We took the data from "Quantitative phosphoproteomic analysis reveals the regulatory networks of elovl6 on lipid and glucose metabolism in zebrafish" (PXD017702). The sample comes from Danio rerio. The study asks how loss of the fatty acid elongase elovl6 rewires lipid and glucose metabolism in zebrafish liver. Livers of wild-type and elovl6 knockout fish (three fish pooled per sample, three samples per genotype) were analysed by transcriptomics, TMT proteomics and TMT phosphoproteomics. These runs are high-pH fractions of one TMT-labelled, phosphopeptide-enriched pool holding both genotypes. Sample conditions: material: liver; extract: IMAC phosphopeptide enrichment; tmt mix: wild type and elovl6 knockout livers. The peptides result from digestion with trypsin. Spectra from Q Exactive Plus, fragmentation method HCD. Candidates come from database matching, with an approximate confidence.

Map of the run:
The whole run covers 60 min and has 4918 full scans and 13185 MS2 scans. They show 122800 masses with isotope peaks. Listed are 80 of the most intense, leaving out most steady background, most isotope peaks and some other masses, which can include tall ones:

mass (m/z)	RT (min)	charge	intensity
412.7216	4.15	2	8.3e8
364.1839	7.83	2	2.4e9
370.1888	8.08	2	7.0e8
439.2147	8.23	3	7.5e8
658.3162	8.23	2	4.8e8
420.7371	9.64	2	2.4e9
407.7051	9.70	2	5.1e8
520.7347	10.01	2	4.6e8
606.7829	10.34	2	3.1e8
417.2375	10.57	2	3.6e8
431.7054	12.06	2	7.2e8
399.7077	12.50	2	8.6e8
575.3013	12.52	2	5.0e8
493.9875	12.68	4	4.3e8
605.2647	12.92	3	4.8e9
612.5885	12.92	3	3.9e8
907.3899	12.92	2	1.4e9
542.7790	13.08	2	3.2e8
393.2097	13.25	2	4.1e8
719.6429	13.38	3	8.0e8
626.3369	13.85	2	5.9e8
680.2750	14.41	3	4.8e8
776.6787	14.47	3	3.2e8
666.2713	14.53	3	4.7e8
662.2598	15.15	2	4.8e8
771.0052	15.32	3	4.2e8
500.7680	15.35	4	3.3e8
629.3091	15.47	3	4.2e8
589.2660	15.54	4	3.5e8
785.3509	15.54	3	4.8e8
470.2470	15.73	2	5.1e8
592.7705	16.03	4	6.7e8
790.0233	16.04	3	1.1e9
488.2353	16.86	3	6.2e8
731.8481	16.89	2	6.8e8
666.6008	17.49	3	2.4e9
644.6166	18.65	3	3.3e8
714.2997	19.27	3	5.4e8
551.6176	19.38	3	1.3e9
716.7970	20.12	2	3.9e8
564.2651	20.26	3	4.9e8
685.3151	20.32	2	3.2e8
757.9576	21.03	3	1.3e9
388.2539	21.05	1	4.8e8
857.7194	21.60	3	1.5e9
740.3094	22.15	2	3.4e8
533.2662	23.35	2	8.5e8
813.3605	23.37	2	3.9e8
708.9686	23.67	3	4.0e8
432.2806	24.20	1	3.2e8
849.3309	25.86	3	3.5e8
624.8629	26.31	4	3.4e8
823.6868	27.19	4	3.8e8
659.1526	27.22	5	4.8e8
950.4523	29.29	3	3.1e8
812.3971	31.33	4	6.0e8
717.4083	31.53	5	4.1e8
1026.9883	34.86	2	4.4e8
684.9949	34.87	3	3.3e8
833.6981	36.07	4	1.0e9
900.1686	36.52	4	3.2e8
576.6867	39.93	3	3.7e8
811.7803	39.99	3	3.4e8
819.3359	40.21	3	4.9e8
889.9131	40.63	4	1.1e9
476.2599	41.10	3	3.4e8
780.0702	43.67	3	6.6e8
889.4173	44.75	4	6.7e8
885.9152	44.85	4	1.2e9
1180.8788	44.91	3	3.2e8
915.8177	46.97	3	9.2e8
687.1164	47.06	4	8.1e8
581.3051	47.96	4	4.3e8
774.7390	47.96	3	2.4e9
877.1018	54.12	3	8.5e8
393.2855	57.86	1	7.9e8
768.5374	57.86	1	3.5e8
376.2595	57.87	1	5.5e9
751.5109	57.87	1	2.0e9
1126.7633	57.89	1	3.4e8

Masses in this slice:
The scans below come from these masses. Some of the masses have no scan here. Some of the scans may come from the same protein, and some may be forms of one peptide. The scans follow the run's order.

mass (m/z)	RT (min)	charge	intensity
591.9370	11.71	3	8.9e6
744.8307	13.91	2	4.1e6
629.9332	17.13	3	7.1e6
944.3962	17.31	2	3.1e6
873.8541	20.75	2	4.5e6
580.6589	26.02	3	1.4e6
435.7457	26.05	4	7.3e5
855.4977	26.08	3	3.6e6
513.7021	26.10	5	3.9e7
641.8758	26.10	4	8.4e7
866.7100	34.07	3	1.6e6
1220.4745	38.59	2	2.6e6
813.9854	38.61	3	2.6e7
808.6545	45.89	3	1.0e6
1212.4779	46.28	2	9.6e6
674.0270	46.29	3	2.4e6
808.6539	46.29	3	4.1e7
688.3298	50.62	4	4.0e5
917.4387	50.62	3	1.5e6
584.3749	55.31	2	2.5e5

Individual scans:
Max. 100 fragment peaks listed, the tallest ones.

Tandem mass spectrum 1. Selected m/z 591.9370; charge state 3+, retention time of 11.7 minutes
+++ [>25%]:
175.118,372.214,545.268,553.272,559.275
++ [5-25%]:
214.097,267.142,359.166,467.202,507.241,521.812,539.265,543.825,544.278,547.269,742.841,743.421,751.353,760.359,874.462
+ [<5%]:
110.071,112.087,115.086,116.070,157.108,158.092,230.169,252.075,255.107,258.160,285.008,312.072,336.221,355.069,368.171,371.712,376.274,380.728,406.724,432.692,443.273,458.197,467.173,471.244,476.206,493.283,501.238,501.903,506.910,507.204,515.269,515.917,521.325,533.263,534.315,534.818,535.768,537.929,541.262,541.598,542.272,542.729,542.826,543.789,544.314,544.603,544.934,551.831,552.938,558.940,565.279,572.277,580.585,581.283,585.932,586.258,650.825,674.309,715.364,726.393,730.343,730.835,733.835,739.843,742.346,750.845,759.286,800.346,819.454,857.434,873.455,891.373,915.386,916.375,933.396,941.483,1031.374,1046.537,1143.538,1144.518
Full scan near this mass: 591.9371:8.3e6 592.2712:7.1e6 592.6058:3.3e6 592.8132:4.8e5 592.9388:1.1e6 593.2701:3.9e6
Labelled peaks: Imm-R-17 at 112.087, y1-18 at 157.108, y1-17 at 158.092, y1 at 175.118, intact tag at 230.169, b2^2 at 258.160, y4^2 at 267.142, y3-18 at 359.166, y6^2 at 368.171, b4^2 at 372.214, b5-98^2 at 406.724, y7^2 at 432.692, y8-98^2 at 467.202, b6-98^2 at 471.244, y4-18 at 515.269, precursor-98^3 at 559.275, b8-98^2 at 572.277, precursor-18^3 at 585.932, precursor-17^3 at 586.258, b4-17 at 726.393, b4 at 743.421, b11-98^2 at 751.353, b11^2 at 800.346, y8-98 at 933.396, b6-98 at 941.483, y8 at 1031.374, b8-98 at 1143.538
Leading candidate: [+229.1629]-ERLDS[+79.9663]ESDRSDR (confidence 99%)

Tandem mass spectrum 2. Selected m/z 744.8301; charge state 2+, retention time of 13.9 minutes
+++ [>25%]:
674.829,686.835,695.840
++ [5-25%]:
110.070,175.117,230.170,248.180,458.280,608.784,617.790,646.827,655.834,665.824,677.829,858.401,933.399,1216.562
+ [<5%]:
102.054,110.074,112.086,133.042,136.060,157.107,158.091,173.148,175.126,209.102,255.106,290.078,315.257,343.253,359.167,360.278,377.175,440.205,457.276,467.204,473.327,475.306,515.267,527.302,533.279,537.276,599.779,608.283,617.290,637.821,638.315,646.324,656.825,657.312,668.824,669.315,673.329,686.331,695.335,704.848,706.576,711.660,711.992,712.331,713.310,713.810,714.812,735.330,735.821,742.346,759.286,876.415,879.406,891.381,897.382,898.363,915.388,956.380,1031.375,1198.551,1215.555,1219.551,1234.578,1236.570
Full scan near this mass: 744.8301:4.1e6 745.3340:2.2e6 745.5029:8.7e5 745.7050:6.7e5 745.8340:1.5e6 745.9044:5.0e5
Relative to scan 1, this peptide measures about 285.14 Da lighter. Recurring here: that scan's y1 and y8. Moved by the same mass: that scan's b4 to 458.280 (b2 here).
Labelled peaks: Imm-E at 102.054, Imm-R-17 at 112.086, y1-18 at 157.107, y1-17 at 158.091, y1 at 175.117, intact tag at 230.170, a1 at 315.257, b1 at 343.253, y3-18 at 359.167, y3 at 377.175, b2 at 458.280, y8-98^2 at 467.204, y4-18 at 515.267, b3-98 at 527.302, y4 at 533.279, b9-98^2 at 608.784, precursor-98^2 at 695.840, y6 at 735.330, precursor-18^2 at 735.821, b6-98 at 858.401, y8-98 at 933.399, b6 at 956.380, y8 at 1031.375, b9-98 at 1216.562
Leading candidate: [+229.1629]-LDS[+79.9663]ESDRSDR (confidence 80%); or [+229.1629]-LDSES[+79.9663]DRSDR (confidence 10%)

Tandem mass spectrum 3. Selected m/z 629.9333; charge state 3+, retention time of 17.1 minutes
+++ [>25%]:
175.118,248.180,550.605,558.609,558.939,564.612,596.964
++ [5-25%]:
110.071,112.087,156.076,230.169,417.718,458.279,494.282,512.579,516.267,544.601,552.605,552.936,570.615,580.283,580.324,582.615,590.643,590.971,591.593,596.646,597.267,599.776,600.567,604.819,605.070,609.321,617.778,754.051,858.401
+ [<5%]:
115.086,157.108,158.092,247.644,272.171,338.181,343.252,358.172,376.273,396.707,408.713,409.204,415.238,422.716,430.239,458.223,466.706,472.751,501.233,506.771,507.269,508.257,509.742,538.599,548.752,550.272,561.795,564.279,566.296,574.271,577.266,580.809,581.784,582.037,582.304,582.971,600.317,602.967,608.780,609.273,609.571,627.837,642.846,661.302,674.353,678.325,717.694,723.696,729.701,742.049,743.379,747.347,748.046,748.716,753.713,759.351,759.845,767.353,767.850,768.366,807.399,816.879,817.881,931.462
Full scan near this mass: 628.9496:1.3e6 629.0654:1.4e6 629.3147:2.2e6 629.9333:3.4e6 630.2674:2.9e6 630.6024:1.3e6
Labelled peaks: Imm-R-17 at 112.087, y1-18 at 157.108, y1-17 at 158.092, y1 at 175.118, intact tag at 230.169, y3^2 at 247.644, y2 at 338.181, b1 at 343.252, y6-98^2 at 417.718, b2 at 458.279, y6^2 at 466.706, y3 at 494.282, precursor-98^3 at 597.267, b4 at 674.353, y5-98 at 678.325, b5-98 at 743.379, b6-98 at 858.401
Leading candidate: [+229.1629]-LDSES[+79.9663]DRS[+79.9663]DRYR (confidence 70%); or [+229.1629]-LDS[+79.9663]ESDRS[+79.9663]DRYR (confidence 15%)

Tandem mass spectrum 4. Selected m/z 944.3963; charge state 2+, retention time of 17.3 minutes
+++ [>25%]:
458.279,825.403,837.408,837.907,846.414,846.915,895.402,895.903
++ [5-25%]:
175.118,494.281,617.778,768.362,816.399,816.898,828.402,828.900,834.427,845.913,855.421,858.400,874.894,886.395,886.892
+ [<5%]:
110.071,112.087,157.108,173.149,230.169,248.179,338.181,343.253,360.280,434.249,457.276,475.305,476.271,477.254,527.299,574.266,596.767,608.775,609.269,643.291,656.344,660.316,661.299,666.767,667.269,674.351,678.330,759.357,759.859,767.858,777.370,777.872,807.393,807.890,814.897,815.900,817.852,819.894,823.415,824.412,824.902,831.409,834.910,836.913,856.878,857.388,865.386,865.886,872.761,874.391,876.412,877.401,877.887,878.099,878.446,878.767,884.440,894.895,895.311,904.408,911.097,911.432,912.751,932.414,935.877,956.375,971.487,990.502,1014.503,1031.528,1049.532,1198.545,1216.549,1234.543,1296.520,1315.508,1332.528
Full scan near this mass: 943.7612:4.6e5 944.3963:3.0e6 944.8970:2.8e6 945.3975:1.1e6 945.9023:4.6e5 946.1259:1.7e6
Labelled peaks: Imm-R-17 at 112.087, y1-18 at 157.108, y1 at 175.118, intact tag at 230.169, y2 at 338.181, b1 at 343.253, b2 at 458.279, y3-18 at 476.271, y3-17 at 477.254, y3 at 494.281, b3-18 at 527.299, b4-18 at 656.344, y10-98^2 at 666.767, y10-98^2 M+1 at 667.269, b4 at 674.351, y5-98 at 678.330, y6-98 at 834.427, b6-98 at 858.400, precursor-98^2 at 895.402, precursor-98^2 M+1 at 895.903, y6 at 932.414, precursor-17^2 at 935.877, b6 at 956.375, b7-98 at 1014.503, b9-98 at 1296.520, y10-98 at 1332.528
Leading candidate: [+229.1629]-LDSES[+79.9663]DRS[+79.9663]DRYR (confidence 65%); or [+229.1629]-LDS[+79.9663]ESDRS[+79.9663]DRYR (confidence 30%)

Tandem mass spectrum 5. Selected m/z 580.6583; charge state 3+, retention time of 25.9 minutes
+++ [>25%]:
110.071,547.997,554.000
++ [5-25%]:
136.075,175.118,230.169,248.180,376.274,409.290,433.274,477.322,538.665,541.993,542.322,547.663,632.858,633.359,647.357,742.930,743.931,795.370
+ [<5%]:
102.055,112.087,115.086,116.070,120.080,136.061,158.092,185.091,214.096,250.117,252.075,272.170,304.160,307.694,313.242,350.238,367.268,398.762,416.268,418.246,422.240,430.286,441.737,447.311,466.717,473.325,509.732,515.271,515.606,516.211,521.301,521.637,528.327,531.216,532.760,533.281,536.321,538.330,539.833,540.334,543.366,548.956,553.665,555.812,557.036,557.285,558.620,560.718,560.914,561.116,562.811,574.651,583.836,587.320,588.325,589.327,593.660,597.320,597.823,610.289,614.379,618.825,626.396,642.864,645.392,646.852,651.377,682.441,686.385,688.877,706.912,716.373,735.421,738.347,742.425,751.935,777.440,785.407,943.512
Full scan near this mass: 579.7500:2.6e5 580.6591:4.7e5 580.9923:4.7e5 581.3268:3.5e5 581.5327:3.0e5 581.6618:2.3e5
Labelled peaks: Imm-H at 110.071, Imm-R-17 at 112.087, Imm-Y at 136.075, intact tag at 230.169, y3^2 at 307.694, b4^2 at 350.238, y1 at 376.274, b5^2 at 398.762, b2 at 430.286, b6-98^2 at 433.274, y2 at 477.322, b3 at 543.366, precursor-98^3 at 547.997, precursor-18^3 at 574.651, y3 at 614.379, b4-17 at 682.441, y4 at 777.440, y6-98 at 943.512
Leading candidate: [+229.1629]-SLLRPS[+79.9663]YHTK[+229.1629] (confidence 99%)

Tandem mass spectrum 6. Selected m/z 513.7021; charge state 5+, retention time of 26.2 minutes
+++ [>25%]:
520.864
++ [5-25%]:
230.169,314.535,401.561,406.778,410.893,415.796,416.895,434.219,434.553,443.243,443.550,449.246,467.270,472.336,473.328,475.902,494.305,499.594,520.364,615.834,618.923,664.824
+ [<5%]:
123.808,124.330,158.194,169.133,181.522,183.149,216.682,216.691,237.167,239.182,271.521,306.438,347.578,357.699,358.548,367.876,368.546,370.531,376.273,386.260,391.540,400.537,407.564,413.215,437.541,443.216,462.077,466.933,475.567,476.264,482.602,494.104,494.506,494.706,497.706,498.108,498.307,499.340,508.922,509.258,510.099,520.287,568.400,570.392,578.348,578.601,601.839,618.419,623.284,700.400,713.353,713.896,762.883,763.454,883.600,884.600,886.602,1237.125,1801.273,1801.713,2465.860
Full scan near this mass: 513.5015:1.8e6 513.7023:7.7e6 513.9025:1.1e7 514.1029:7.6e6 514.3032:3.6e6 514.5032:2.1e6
Labelled peaks: intact tag at 230.169, y2^2 at 237.167, y5^3 at 347.578, y1 at 376.273, b5^3 at 400.537, b3-98^2 at 406.778, y3^2 at 415.796, b6^3 at 443.550, y4^2 at 472.336, y2 at 473.328, b7^3 at 475.902, precursor-98^5 at 494.104, precursor-98^5 M+1 at 494.305, precursor-98^5 M+2 at 494.506, precursor-98^5 M+3 at 494.706, b8^3 at 508.922, b8^3 M+1 at 509.258, precursor-18^5 at 510.099, b4^2 at 520.287, y5^2 at 520.864, internal PIK[+229.1629] at 568.400, y6^2 at 570.392, b6-98^2 at 615.834, y7^2 at 618.923, b6^2 at 664.824, b7^2 at 713.353, b8-98^2 at 713.896, b8^2 at 762.883, y9^2 at 763.454
Leading candidate: [+229.1629]-RK[+229.1629]S[+79.9663]EC[+57.0215]EPVPIK[+229.1629]PK[+229.1629] (confidence 99%)

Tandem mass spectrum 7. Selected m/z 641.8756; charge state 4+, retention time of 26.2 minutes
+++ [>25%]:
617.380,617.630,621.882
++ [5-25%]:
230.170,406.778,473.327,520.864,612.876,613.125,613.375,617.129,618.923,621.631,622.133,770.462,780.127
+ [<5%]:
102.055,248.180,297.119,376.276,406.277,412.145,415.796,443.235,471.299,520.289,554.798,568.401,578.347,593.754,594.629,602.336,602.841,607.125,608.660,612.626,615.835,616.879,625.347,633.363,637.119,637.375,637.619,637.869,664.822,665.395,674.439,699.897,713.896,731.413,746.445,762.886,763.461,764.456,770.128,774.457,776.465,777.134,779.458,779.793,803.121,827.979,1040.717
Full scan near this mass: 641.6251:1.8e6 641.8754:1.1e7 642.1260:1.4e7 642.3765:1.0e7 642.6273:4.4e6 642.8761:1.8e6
Same neutral mass as scan 6, in a different charge state and at about the same time. Recurring here: that scan's b6^2, b8^2, y1, y2, y3^2, y5^2, y7^2 and y9^2.
Labelled peaks: Imm-E at 102.055, intact tag at 230.170, y1 at 376.276, b3-98^2 at 406.778, y3^2 at 415.796, b4-98^2 at 471.299, y2 at 473.327, b4^2 at 520.289, y5^2 at 520.864, internal PIK[+229.1629] at 568.401, b6-98^2 at 615.835, precursor-98^4 at 617.380, precursor-98^4 M+1 at 617.630, y7^2 at 618.923, precursor-18^4 at 637.375, precursor-17^4 at 637.619, precursor-17^4 M+1 at 637.869, b6^2 at 664.822, y8-18^2 at 674.439, b8-98^2 at 713.896, b8^2 at 762.886, y9^2 at 763.461, y10^2 at 827.979, y5 at 1040.717
Leading candidate: [+229.1629]-RK[+229.1629]S[+79.9663]EC[+57.0215]EPVPIK[+229.1629]PK[+229.1629] (confidence 99%)

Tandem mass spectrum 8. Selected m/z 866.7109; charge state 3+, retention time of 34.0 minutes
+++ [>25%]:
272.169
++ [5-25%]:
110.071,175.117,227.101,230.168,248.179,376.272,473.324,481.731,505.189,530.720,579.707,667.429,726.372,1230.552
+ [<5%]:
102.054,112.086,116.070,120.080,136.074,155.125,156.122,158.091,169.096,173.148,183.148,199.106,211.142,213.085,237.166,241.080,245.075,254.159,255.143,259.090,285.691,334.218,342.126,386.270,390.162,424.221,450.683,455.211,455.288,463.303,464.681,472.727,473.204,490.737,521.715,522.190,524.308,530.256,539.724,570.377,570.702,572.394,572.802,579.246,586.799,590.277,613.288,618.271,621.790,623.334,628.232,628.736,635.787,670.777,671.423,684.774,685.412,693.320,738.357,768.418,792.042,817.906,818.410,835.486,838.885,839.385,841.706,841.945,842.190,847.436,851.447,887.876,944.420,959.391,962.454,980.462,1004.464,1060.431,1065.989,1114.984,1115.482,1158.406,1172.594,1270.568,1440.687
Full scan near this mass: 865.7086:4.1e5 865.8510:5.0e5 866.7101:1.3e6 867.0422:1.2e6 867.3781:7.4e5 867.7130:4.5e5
Labelled peaks: Imm-E at 102.054, Imm-H at 110.071, Imm-R-17 at 112.086, Imm-Y at 136.074, y1-17 at 158.091, y1 at 175.117, internal PI-28 at 183.148, internal PE-28 at 199.106, internal PI at 211.142, internal DP at 213.085, internal PE at 227.101, intact tag at 230.168, internal ED at 245.075, y2-18 at 254.159, y2-17 at 255.143, y2 at 272.169, internal PED at 342.126, b1 at 386.270, internal PEY at 390.162, internal DLPE at 455.211, b2-98 at 455.288, b5^2 at 464.681, b6-98^2 at 473.204, internal PEYD at 505.189, b6^2 at 522.190, b7-98^2 at 530.720, b7-18^2 at 570.702, b8-98^2 at 579.246, b7^2 at 579.707, y5 at 613.288, internal PEYDL at 618.271, b8^2 at 628.232, b8^2 M+1 at 628.736, b9-98^2 at 635.787, b9^2 at 684.774, b4-98 at 693.320, y6 at 726.372, b13-98^2 at 887.876, b14-98^2 at 944.420, y8 at 1004.464, b7-98 at 1060.431, b17-98^2 at 1114.984, y9-18 at 1115.482, b7 at 1158.406, y10 at 1230.552, b9-98 at 1270.568, y12 at 1440.687
Leading candidate: [+229.1629]-RS[+79.9663]S[+79.9663]AHDDPIPEYDLPEDPR (confidence 99%)

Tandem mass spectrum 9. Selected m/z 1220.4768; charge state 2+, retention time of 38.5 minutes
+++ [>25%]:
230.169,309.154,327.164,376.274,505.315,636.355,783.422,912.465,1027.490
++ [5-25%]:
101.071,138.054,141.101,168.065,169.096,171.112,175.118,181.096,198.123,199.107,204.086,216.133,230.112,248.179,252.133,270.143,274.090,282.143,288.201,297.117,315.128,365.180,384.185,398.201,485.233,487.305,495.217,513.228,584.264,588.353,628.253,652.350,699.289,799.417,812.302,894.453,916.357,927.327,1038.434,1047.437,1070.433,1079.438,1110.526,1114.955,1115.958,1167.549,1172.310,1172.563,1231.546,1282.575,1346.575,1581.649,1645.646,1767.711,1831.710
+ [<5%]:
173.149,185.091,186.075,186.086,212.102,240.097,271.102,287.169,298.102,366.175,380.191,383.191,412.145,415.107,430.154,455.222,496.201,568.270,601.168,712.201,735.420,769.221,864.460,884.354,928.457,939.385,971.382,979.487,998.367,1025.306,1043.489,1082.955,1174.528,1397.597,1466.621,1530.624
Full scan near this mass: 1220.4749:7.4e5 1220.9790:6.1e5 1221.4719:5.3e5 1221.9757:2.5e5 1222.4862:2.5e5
Labelled peaks: Imm-Q at 101.071, b2 at 185.091, intact tag at 230.169, internal APT-18 at 252.133, internal APT at 270.143, b3 at 282.143, internal QGE-18 at 297.117, internal PTQ-18 at 309.154, internal QGE at 315.128, internal PTQ at 327.164, b4-18 at 365.180, y1 at 376.274, b4 at 383.191, internal PTQG at 384.185, internal APTQ at 398.201, internal QGED at 430.154, y2-18 at 487.305, y2 at 505.315, internal PTQGE at 513.228, b6 at 568.270, internal PTQGED at 628.253, y3 at 636.355, y4 at 783.422, y5-18 at 894.453, y5 at 912.465, y14-98^2 at 916.357, y6 at 1027.490, y17-98^2 at 1079.438, y7-64 at 1110.526, y18-98^2 at 1114.955, y8-64 at 1167.549, y7 at 1174.528, y8 at 1231.546, y9-64 at 1282.575, y9 at 1346.575, y10-64 at 1397.597, y11-98 at 1530.624, y12-98 at 1645.646, y14-98 at 1831.710
Leading candidate: [+42.0106]-AAPTQGEDS[+79.9663]DDGM[+15.9949]DEFMEK[+229.1629] (confidence 99%)

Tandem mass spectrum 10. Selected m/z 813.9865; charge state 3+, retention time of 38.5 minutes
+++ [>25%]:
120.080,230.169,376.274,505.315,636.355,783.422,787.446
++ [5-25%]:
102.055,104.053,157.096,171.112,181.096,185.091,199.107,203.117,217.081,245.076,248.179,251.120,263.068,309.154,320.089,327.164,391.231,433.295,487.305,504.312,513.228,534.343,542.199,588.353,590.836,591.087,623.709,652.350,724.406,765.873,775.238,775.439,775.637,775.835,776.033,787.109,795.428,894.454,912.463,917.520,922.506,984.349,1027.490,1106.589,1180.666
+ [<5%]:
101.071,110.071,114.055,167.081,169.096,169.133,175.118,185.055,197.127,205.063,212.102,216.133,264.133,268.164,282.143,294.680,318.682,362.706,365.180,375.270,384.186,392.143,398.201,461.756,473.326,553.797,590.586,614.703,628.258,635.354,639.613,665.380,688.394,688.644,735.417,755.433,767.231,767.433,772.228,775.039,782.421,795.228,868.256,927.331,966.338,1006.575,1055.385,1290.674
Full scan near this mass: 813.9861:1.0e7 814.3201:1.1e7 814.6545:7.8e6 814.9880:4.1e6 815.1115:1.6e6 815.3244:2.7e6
Same neutral mass as scan 9, at another charge and at about the same time. Recurring here: scan 9's b2, b3, y1, y2, y3, y4, y5 and y6.
Labelled peaks: Imm-Q at 101.071, Imm-E at 102.055, Imm-M at 104.053, b1 at 114.055, Imm-F at 120.080, a2 at 157.096, b2-18 at 167.081, internal AP at 169.096, internal PT-28 at 171.112, internal PT-18 at 181.096, b2 at 185.091, internal PT at 199.107, internal GM[+15.9949] at 205.063, internal ED-28 at 217.081, intact tag at 230.169, internal ED at 245.076, internal M[+15.9949]D at 263.068, b3-18 at 264.133, b3 at 282.143, internal PTQ-18 at 309.154, y3^2 at 318.682, internal DGM[+15.9949] at 320.089, internal PTQ at 327.164, b4-18 at 365.180, y1 at 376.274, internal PTQG at 384.186, internal DEF at 392.143, internal APTQ at 398.201, y2-18 at 487.305, y2 at 505.315, internal PTQGE at 513.228, internal PTQGED at 628.258, y3 at 636.355, y4 at 783.422, y5-18 at 894.454, y5 at 912.463, y6 at 1027.490
Leading candidate: [+42.0106]-AAPTQGEDS[+79.9663]DDGM[+15.9949]DEFMEK[+229.1629] (confidence 75%); or [+42.0106]-AAPT[+79.9663]QGEDSDDGM[+15.9949]DEFMEK[+229.1629] (confidence 25%)

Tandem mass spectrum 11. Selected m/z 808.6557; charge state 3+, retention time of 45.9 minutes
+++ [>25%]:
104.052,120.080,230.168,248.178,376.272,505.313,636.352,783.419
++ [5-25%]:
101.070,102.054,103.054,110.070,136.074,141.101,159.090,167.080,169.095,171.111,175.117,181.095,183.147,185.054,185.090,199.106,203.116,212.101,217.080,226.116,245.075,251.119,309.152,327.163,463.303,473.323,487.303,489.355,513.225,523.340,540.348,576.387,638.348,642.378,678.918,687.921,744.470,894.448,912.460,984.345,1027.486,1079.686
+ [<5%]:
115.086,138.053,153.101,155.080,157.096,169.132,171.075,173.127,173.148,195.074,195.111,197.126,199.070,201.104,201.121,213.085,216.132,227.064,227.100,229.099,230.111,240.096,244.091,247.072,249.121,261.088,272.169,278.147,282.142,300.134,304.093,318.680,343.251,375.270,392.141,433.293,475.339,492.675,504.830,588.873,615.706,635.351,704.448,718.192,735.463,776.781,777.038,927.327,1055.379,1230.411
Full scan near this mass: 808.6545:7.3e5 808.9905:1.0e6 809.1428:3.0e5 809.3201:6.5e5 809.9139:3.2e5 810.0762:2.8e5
Relative to scan 9, the neutral mass is about 15.99 Da lighter. Recurring here: scan 9's b2, b3, y1, y2, y3, y4, y5 and y6.
Labelled peaks: Imm-Q at 101.070, Imm-E at 102.054, Imm-M at 104.052, Imm-F at 120.080, internal AP-28 at 141.101, a2 at 157.096, b2-18 at 167.080, internal AP at 169.095, internal PT-28 at 171.111, internal PT-18 at 181.095, b2 at 185.090, internal PT at 199.106, internal TQ-18 at 212.101, internal ED-28 at 217.080, internal ED-18 at 227.064, internal TQ at 230.111, intact tag at 230.168, internal ED at 245.075, internal MD at 247.072, internal ME at 261.088, b3 at 282.142, internal DGM at 304.093, internal PTQ-18 at 309.152, y3^2 at 318.680, internal PTQ at 327.163, y1 at 376.272, internal DEF at 392.141, y2-18 at 487.303, y2 at 505.313, internal PTQGE at 513.225, y3 at 636.352, y4 at 783.419, y5-18 at 894.448, y5 at 912.460, y6 at 1027.486
Leading candidate: [+42.0106]-AAPTQGEDS[+79.9663]DDGMDEFMEK[+229.1629] (confidence 65%); or [+42.0106]-AAPT[+79.9663]QGEDSDDGMDEFMEK[+229.1629] (confidence 25%)

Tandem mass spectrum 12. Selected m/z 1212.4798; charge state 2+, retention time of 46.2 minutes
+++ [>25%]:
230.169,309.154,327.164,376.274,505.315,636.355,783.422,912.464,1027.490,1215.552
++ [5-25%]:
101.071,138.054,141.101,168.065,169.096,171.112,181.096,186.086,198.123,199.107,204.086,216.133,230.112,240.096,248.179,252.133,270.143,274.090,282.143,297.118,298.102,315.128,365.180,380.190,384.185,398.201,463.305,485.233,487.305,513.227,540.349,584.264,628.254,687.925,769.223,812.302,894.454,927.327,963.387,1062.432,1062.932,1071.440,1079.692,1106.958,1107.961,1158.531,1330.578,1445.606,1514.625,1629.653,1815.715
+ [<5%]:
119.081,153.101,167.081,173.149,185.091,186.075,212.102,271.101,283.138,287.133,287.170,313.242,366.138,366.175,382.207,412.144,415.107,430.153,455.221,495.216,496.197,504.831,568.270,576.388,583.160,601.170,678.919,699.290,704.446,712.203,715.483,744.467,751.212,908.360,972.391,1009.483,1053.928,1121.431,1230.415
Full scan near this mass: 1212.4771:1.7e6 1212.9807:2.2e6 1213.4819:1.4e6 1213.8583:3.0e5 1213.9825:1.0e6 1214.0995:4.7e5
Compared with scan 9, the neutral mass is about 15.99 Da lighter. The peaks in common include scan 9's b3, b6, y1, y2, y3, y4, y5 and y6. Shifted by that mass: scan 9's y7 to 1158.531, y8 to 1215.552, y9 to 1330.578.
Labelled peaks: Imm-Q at 101.071, internal AP-28 at 141.101, b2-18 at 167.081, internal AP at 169.096, internal PT-28 at 171.112, internal PT-18 at 181.096, b2 at 185.091, internal QG at 186.086, internal PT at 199.107, internal TQ-18 at 212.102, internal TQ at 230.112, intact tag at 230.169, internal APT-18 at 252.133, internal APT at 270.143, b3 at 282.143, internal TQG at 287.133, internal QGE-18 at 297.118, internal PTQ-18 at 309.154, internal QGE at 315.128, internal PTQ at 327.164, b4-18 at 365.180, y1 at 376.274, internal PTQG at 384.185, internal APTQ at 398.201, internal QGED at 430.153, y2-18 at 487.305, y2 at 505.315, internal PTQGE at 513.227, b6 at 568.270, internal PTQGED at 628.254, y3 at 636.355, y4 at 783.422, y5-18 at 894.454, y14-98^2 at 908.360, y5 at 912.464, y15-98^2 at 972.391, y6-18 at 1009.483, y6 at 1027.490, y17-98^2 at 1071.440, y18-98^2 at 1106.958, y7 at 1158.531, y8 at 1215.552, y9 at 1330.578, y10 at 1445.606, y11-98 at 1514.625, y12-98 at 1629.653, y14-98 at 1815.715
Leading candidate: [+42.0106]-AAPTQGEDS[+79.9663]DDGMDEFMEK[+229.1629] (confidence 99%)

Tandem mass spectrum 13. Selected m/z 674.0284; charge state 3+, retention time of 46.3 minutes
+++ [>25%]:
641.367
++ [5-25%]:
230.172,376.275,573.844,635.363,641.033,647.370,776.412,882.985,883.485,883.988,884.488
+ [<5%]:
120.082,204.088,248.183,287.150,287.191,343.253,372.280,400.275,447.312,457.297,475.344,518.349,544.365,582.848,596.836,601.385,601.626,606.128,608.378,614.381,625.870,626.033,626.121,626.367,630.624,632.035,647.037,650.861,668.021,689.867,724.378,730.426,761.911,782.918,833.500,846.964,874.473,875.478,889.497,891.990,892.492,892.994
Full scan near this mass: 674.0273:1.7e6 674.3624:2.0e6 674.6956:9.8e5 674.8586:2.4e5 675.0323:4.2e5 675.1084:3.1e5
Labelled peaks: Imm-F at 120.082, intact tag at 230.172, b1 at 287.191, a2 at 372.280, y1 at 376.275, b2 at 400.275, b3 at 457.297, y2 at 475.344, y3-98 at 544.365, y8-98^2 at 573.844, b9^2 at 596.836, y4-98 at 601.385, precursor-98^3 at 641.367, precursor-18^3 at 668.021, b11^2 at 689.867, b12-98^2 at 724.378, y5-98 at 730.426, y12-98^2 at 761.911, b6 at 776.412, b7 at 889.497
Leading candidate: [+229.1629]-GIGFGDIFREGS[+79.9663]VK[+229.1629] (confidence 99%)

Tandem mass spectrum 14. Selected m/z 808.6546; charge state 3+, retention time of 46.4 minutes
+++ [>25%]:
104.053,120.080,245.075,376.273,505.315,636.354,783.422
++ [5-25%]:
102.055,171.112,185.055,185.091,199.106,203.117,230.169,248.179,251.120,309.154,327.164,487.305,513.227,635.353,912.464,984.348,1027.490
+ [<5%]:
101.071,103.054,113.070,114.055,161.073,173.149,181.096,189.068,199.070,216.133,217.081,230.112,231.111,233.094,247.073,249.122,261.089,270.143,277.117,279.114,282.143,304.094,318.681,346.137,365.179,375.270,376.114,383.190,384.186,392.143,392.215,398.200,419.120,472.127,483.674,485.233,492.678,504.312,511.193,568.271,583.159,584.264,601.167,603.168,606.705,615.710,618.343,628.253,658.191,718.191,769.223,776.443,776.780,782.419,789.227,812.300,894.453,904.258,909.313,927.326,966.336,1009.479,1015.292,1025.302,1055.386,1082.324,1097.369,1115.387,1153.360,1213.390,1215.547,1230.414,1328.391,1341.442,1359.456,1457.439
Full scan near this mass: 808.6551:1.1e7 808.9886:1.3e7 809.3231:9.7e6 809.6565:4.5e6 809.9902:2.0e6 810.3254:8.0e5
The same neutral mass as scan 12, at another charge and at about the same time. Shared peaks include that scan's b6, y1, y2, y3, y4, y5, y6 and y8.
Labelled peaks: Imm-Q at 101.071, Imm-E at 102.055, Imm-M at 104.053, b1 at 114.055, Imm-F at 120.080, internal GM-28 at 161.073, internal PT-28 at 171.112, internal PT-18 at 181.096, b2 at 185.091, internal GM at 189.068, internal PT at 199.106, internal ED-28 at 217.081, internal TQ at 230.112, intact tag at 230.169, internal ME-28 at 233.094, internal ED at 245.075, internal MD at 247.073, internal EF-28 at 249.122, internal FM-28 at 251.120, internal ME at 261.089, internal APT at 270.143, internal EF at 277.117, internal FM at 279.114, b3 at 282.143, internal DGM at 304.094, internal PTQ-18 at 309.154, y3^2 at 318.681, internal PTQ at 327.164, b4-18 at 365.179, internal MDE at 376.114, y1 at 376.273, b4 at 383.190, internal PTQG at 384.186, internal DEF at 392.143, y4^2 at 392.215, internal APTQ at 398.200, internal DDGM at 419.120, y2-18 at 487.305, y2 at 505.315, internal PTQGE at 513.227, b6 at 568.271, y3-18 at 618.343, internal PTQGED at 628.253, y3 at 636.354, y4 at 783.422, y5-18 at 894.453, y5 at 912.464, y6-18 at 1009.479, y6 at 1027.490, y8 at 1215.547
Leading candidate: [+42.0106]-AAPTQGEDS[+79.9663]DDGMDEFMEK[+229.1629] (confidence 99%)

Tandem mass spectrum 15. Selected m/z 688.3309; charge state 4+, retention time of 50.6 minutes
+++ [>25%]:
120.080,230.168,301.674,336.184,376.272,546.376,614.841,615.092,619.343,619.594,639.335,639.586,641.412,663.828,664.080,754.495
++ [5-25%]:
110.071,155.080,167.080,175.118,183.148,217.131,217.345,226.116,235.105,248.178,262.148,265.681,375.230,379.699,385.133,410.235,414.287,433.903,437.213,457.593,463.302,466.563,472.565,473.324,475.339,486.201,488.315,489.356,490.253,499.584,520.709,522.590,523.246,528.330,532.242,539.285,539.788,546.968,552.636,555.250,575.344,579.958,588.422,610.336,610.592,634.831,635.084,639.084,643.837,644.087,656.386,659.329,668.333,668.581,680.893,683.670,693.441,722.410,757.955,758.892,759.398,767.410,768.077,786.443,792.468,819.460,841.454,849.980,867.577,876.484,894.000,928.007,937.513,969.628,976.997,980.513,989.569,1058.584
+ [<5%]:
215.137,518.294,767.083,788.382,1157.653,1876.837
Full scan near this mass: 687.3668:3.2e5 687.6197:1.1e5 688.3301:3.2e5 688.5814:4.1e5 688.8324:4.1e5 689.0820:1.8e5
Labelled peaks: Imm-F at 120.080, y1 at 175.118, intact tag at 230.168, y2 at 262.148, b3^2 at 301.674, b4-98^2 at 336.184, y3 at 375.230, b5-98^2 at 379.699, y7^2 at 410.235, b6-98^2 at 437.213, b6^2 at 486.201, y4 at 488.315, b7-98^2 at 520.709, b9^3 at 532.242, y5 at 575.344, precursor-98^4 at 663.828, precursor-98^4 M+1 at 664.080, y6 at 722.410, y12-98^2 at 757.955, y7 at 819.460, y13-98^2 at 841.454, y8 at 876.484, y9 at 989.569, y10-98 at 1058.584, y11-98 at 1157.653
Leading candidate: [+229.1629]-RTDS[+79.9663]SDS[+79.9663]K[+229.1629]VS[+79.9663]LGPFSLLSR (confidence 95%)

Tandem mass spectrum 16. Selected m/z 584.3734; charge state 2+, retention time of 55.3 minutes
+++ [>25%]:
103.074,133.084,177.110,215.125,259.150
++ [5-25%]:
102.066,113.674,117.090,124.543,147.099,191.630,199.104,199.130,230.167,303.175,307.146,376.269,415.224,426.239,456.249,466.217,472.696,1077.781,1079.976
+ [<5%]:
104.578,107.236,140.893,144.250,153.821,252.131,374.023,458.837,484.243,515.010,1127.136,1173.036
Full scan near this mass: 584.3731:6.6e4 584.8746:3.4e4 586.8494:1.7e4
Labelled peaks: none
Leading candidate: unknown

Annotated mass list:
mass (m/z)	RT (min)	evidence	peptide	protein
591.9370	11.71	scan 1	[+229.1629]-ERLDS[+79.9663]ESDRSDR	lsr
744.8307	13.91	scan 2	[+229.1629]-LDS[+79.9663]ESDRSDR (site uncertain)	lsr
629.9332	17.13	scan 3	[+229.1629]-LDSES[+79.9663]DRS[+79.9663]DRYR (site uncertain)	lsr
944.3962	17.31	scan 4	[+229.1629]-LDSES[+79.9663]DRS[+79.9663]DRYR (site uncertain)	lsr
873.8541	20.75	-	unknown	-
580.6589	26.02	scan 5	[+229.1629]-SLLRPS[+79.9663]YHTK[+229.1629]	cd2ap
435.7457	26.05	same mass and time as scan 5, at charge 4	[+229.1629]-SLLRPS[+79.9663]YHTK[+229.1629]	cd2ap
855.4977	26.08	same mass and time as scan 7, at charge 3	[+229.1629]-RK[+229.1629]S[+79.9663]EC[+57.0215]EPVPIK[+229.1629]PK[+229.1629]	cd2ap
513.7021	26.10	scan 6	[+229.1629]-RK[+229.1629]S[+79.9663]EC[+57.0215]EPVPIK[+229.1629]PK[+229.1629]	cd2ap
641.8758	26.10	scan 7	[+229.1629]-RK[+229.1629]S[+79.9663]EC[+57.0215]EPVPIK[+229.1629]PK[+229.1629]	cd2ap
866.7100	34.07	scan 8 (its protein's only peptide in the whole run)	[+229.1629]-RS[+79.9663]S[+79.9663]AHDDPIPEYDLPEDPR	fgfr2 (rests on one peptide)
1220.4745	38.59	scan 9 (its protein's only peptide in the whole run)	[+42.0106]-AAPTQGEDS[+79.9663]DDGM[+15.9949]DEFMEK[+229.1629]	ttc4 (rests on one peptide)
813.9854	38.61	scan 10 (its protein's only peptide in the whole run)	[+42.0106]-AAPTQGEDS[+79.9663]DDGM[+15.9949]DEFMEK[+229.1629] (site uncertain)	ttc4 (rests on one peptide)
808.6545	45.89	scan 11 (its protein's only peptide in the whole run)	[+42.0106]-AAPTQGEDS[+79.9663]DDGMDEFMEK[+229.1629] (site uncertain)	ttc4 (rests on one peptide)
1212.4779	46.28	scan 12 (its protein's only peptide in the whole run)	[+42.0106]-AAPTQGEDS[+79.9663]DDGMDEFMEK[+229.1629]	ttc4 (rests on one peptide)
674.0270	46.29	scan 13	[+229.1629]-GIGFGDIFREGS[+79.9663]VK[+229.1629]	cd2ap
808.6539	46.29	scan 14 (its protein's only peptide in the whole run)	[+42.0106]-AAPTQGEDS[+79.9663]DDGMDEFMEK[+229.1629]	ttc4 (rests on one peptide)
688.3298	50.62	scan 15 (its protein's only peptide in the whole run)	[+229.1629]-RTDS[+79.9663]SDS[+79.9663]K[+229.1629]VS[+79.9663]LGPFSLLSR	rab11fip1a (rests on one peptide)
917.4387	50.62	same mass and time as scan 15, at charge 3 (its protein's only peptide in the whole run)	[+229.1629]-RTDS[+79.9663]SDS[+79.9663]K[+229.1629]VS[+79.9663]LGPFSLLSR	rab11fip1a (rests on one peptide)
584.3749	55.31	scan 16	unknown	-

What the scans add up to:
- Scans 1, 2, 3 and 4: 3 peptides of Lipolysis-stimulated lipoprotein receptor (lsr, A0A0R4IPT5). These scans cover residues 543-556 of its 618 residues.
- Scans 5, 6, 7 and 13: 3 peptides of CD2-associated protein (cd2ap, F1R1N9). These scans cover residues 222-235, 427-436 and 461-473 of its 657 residues.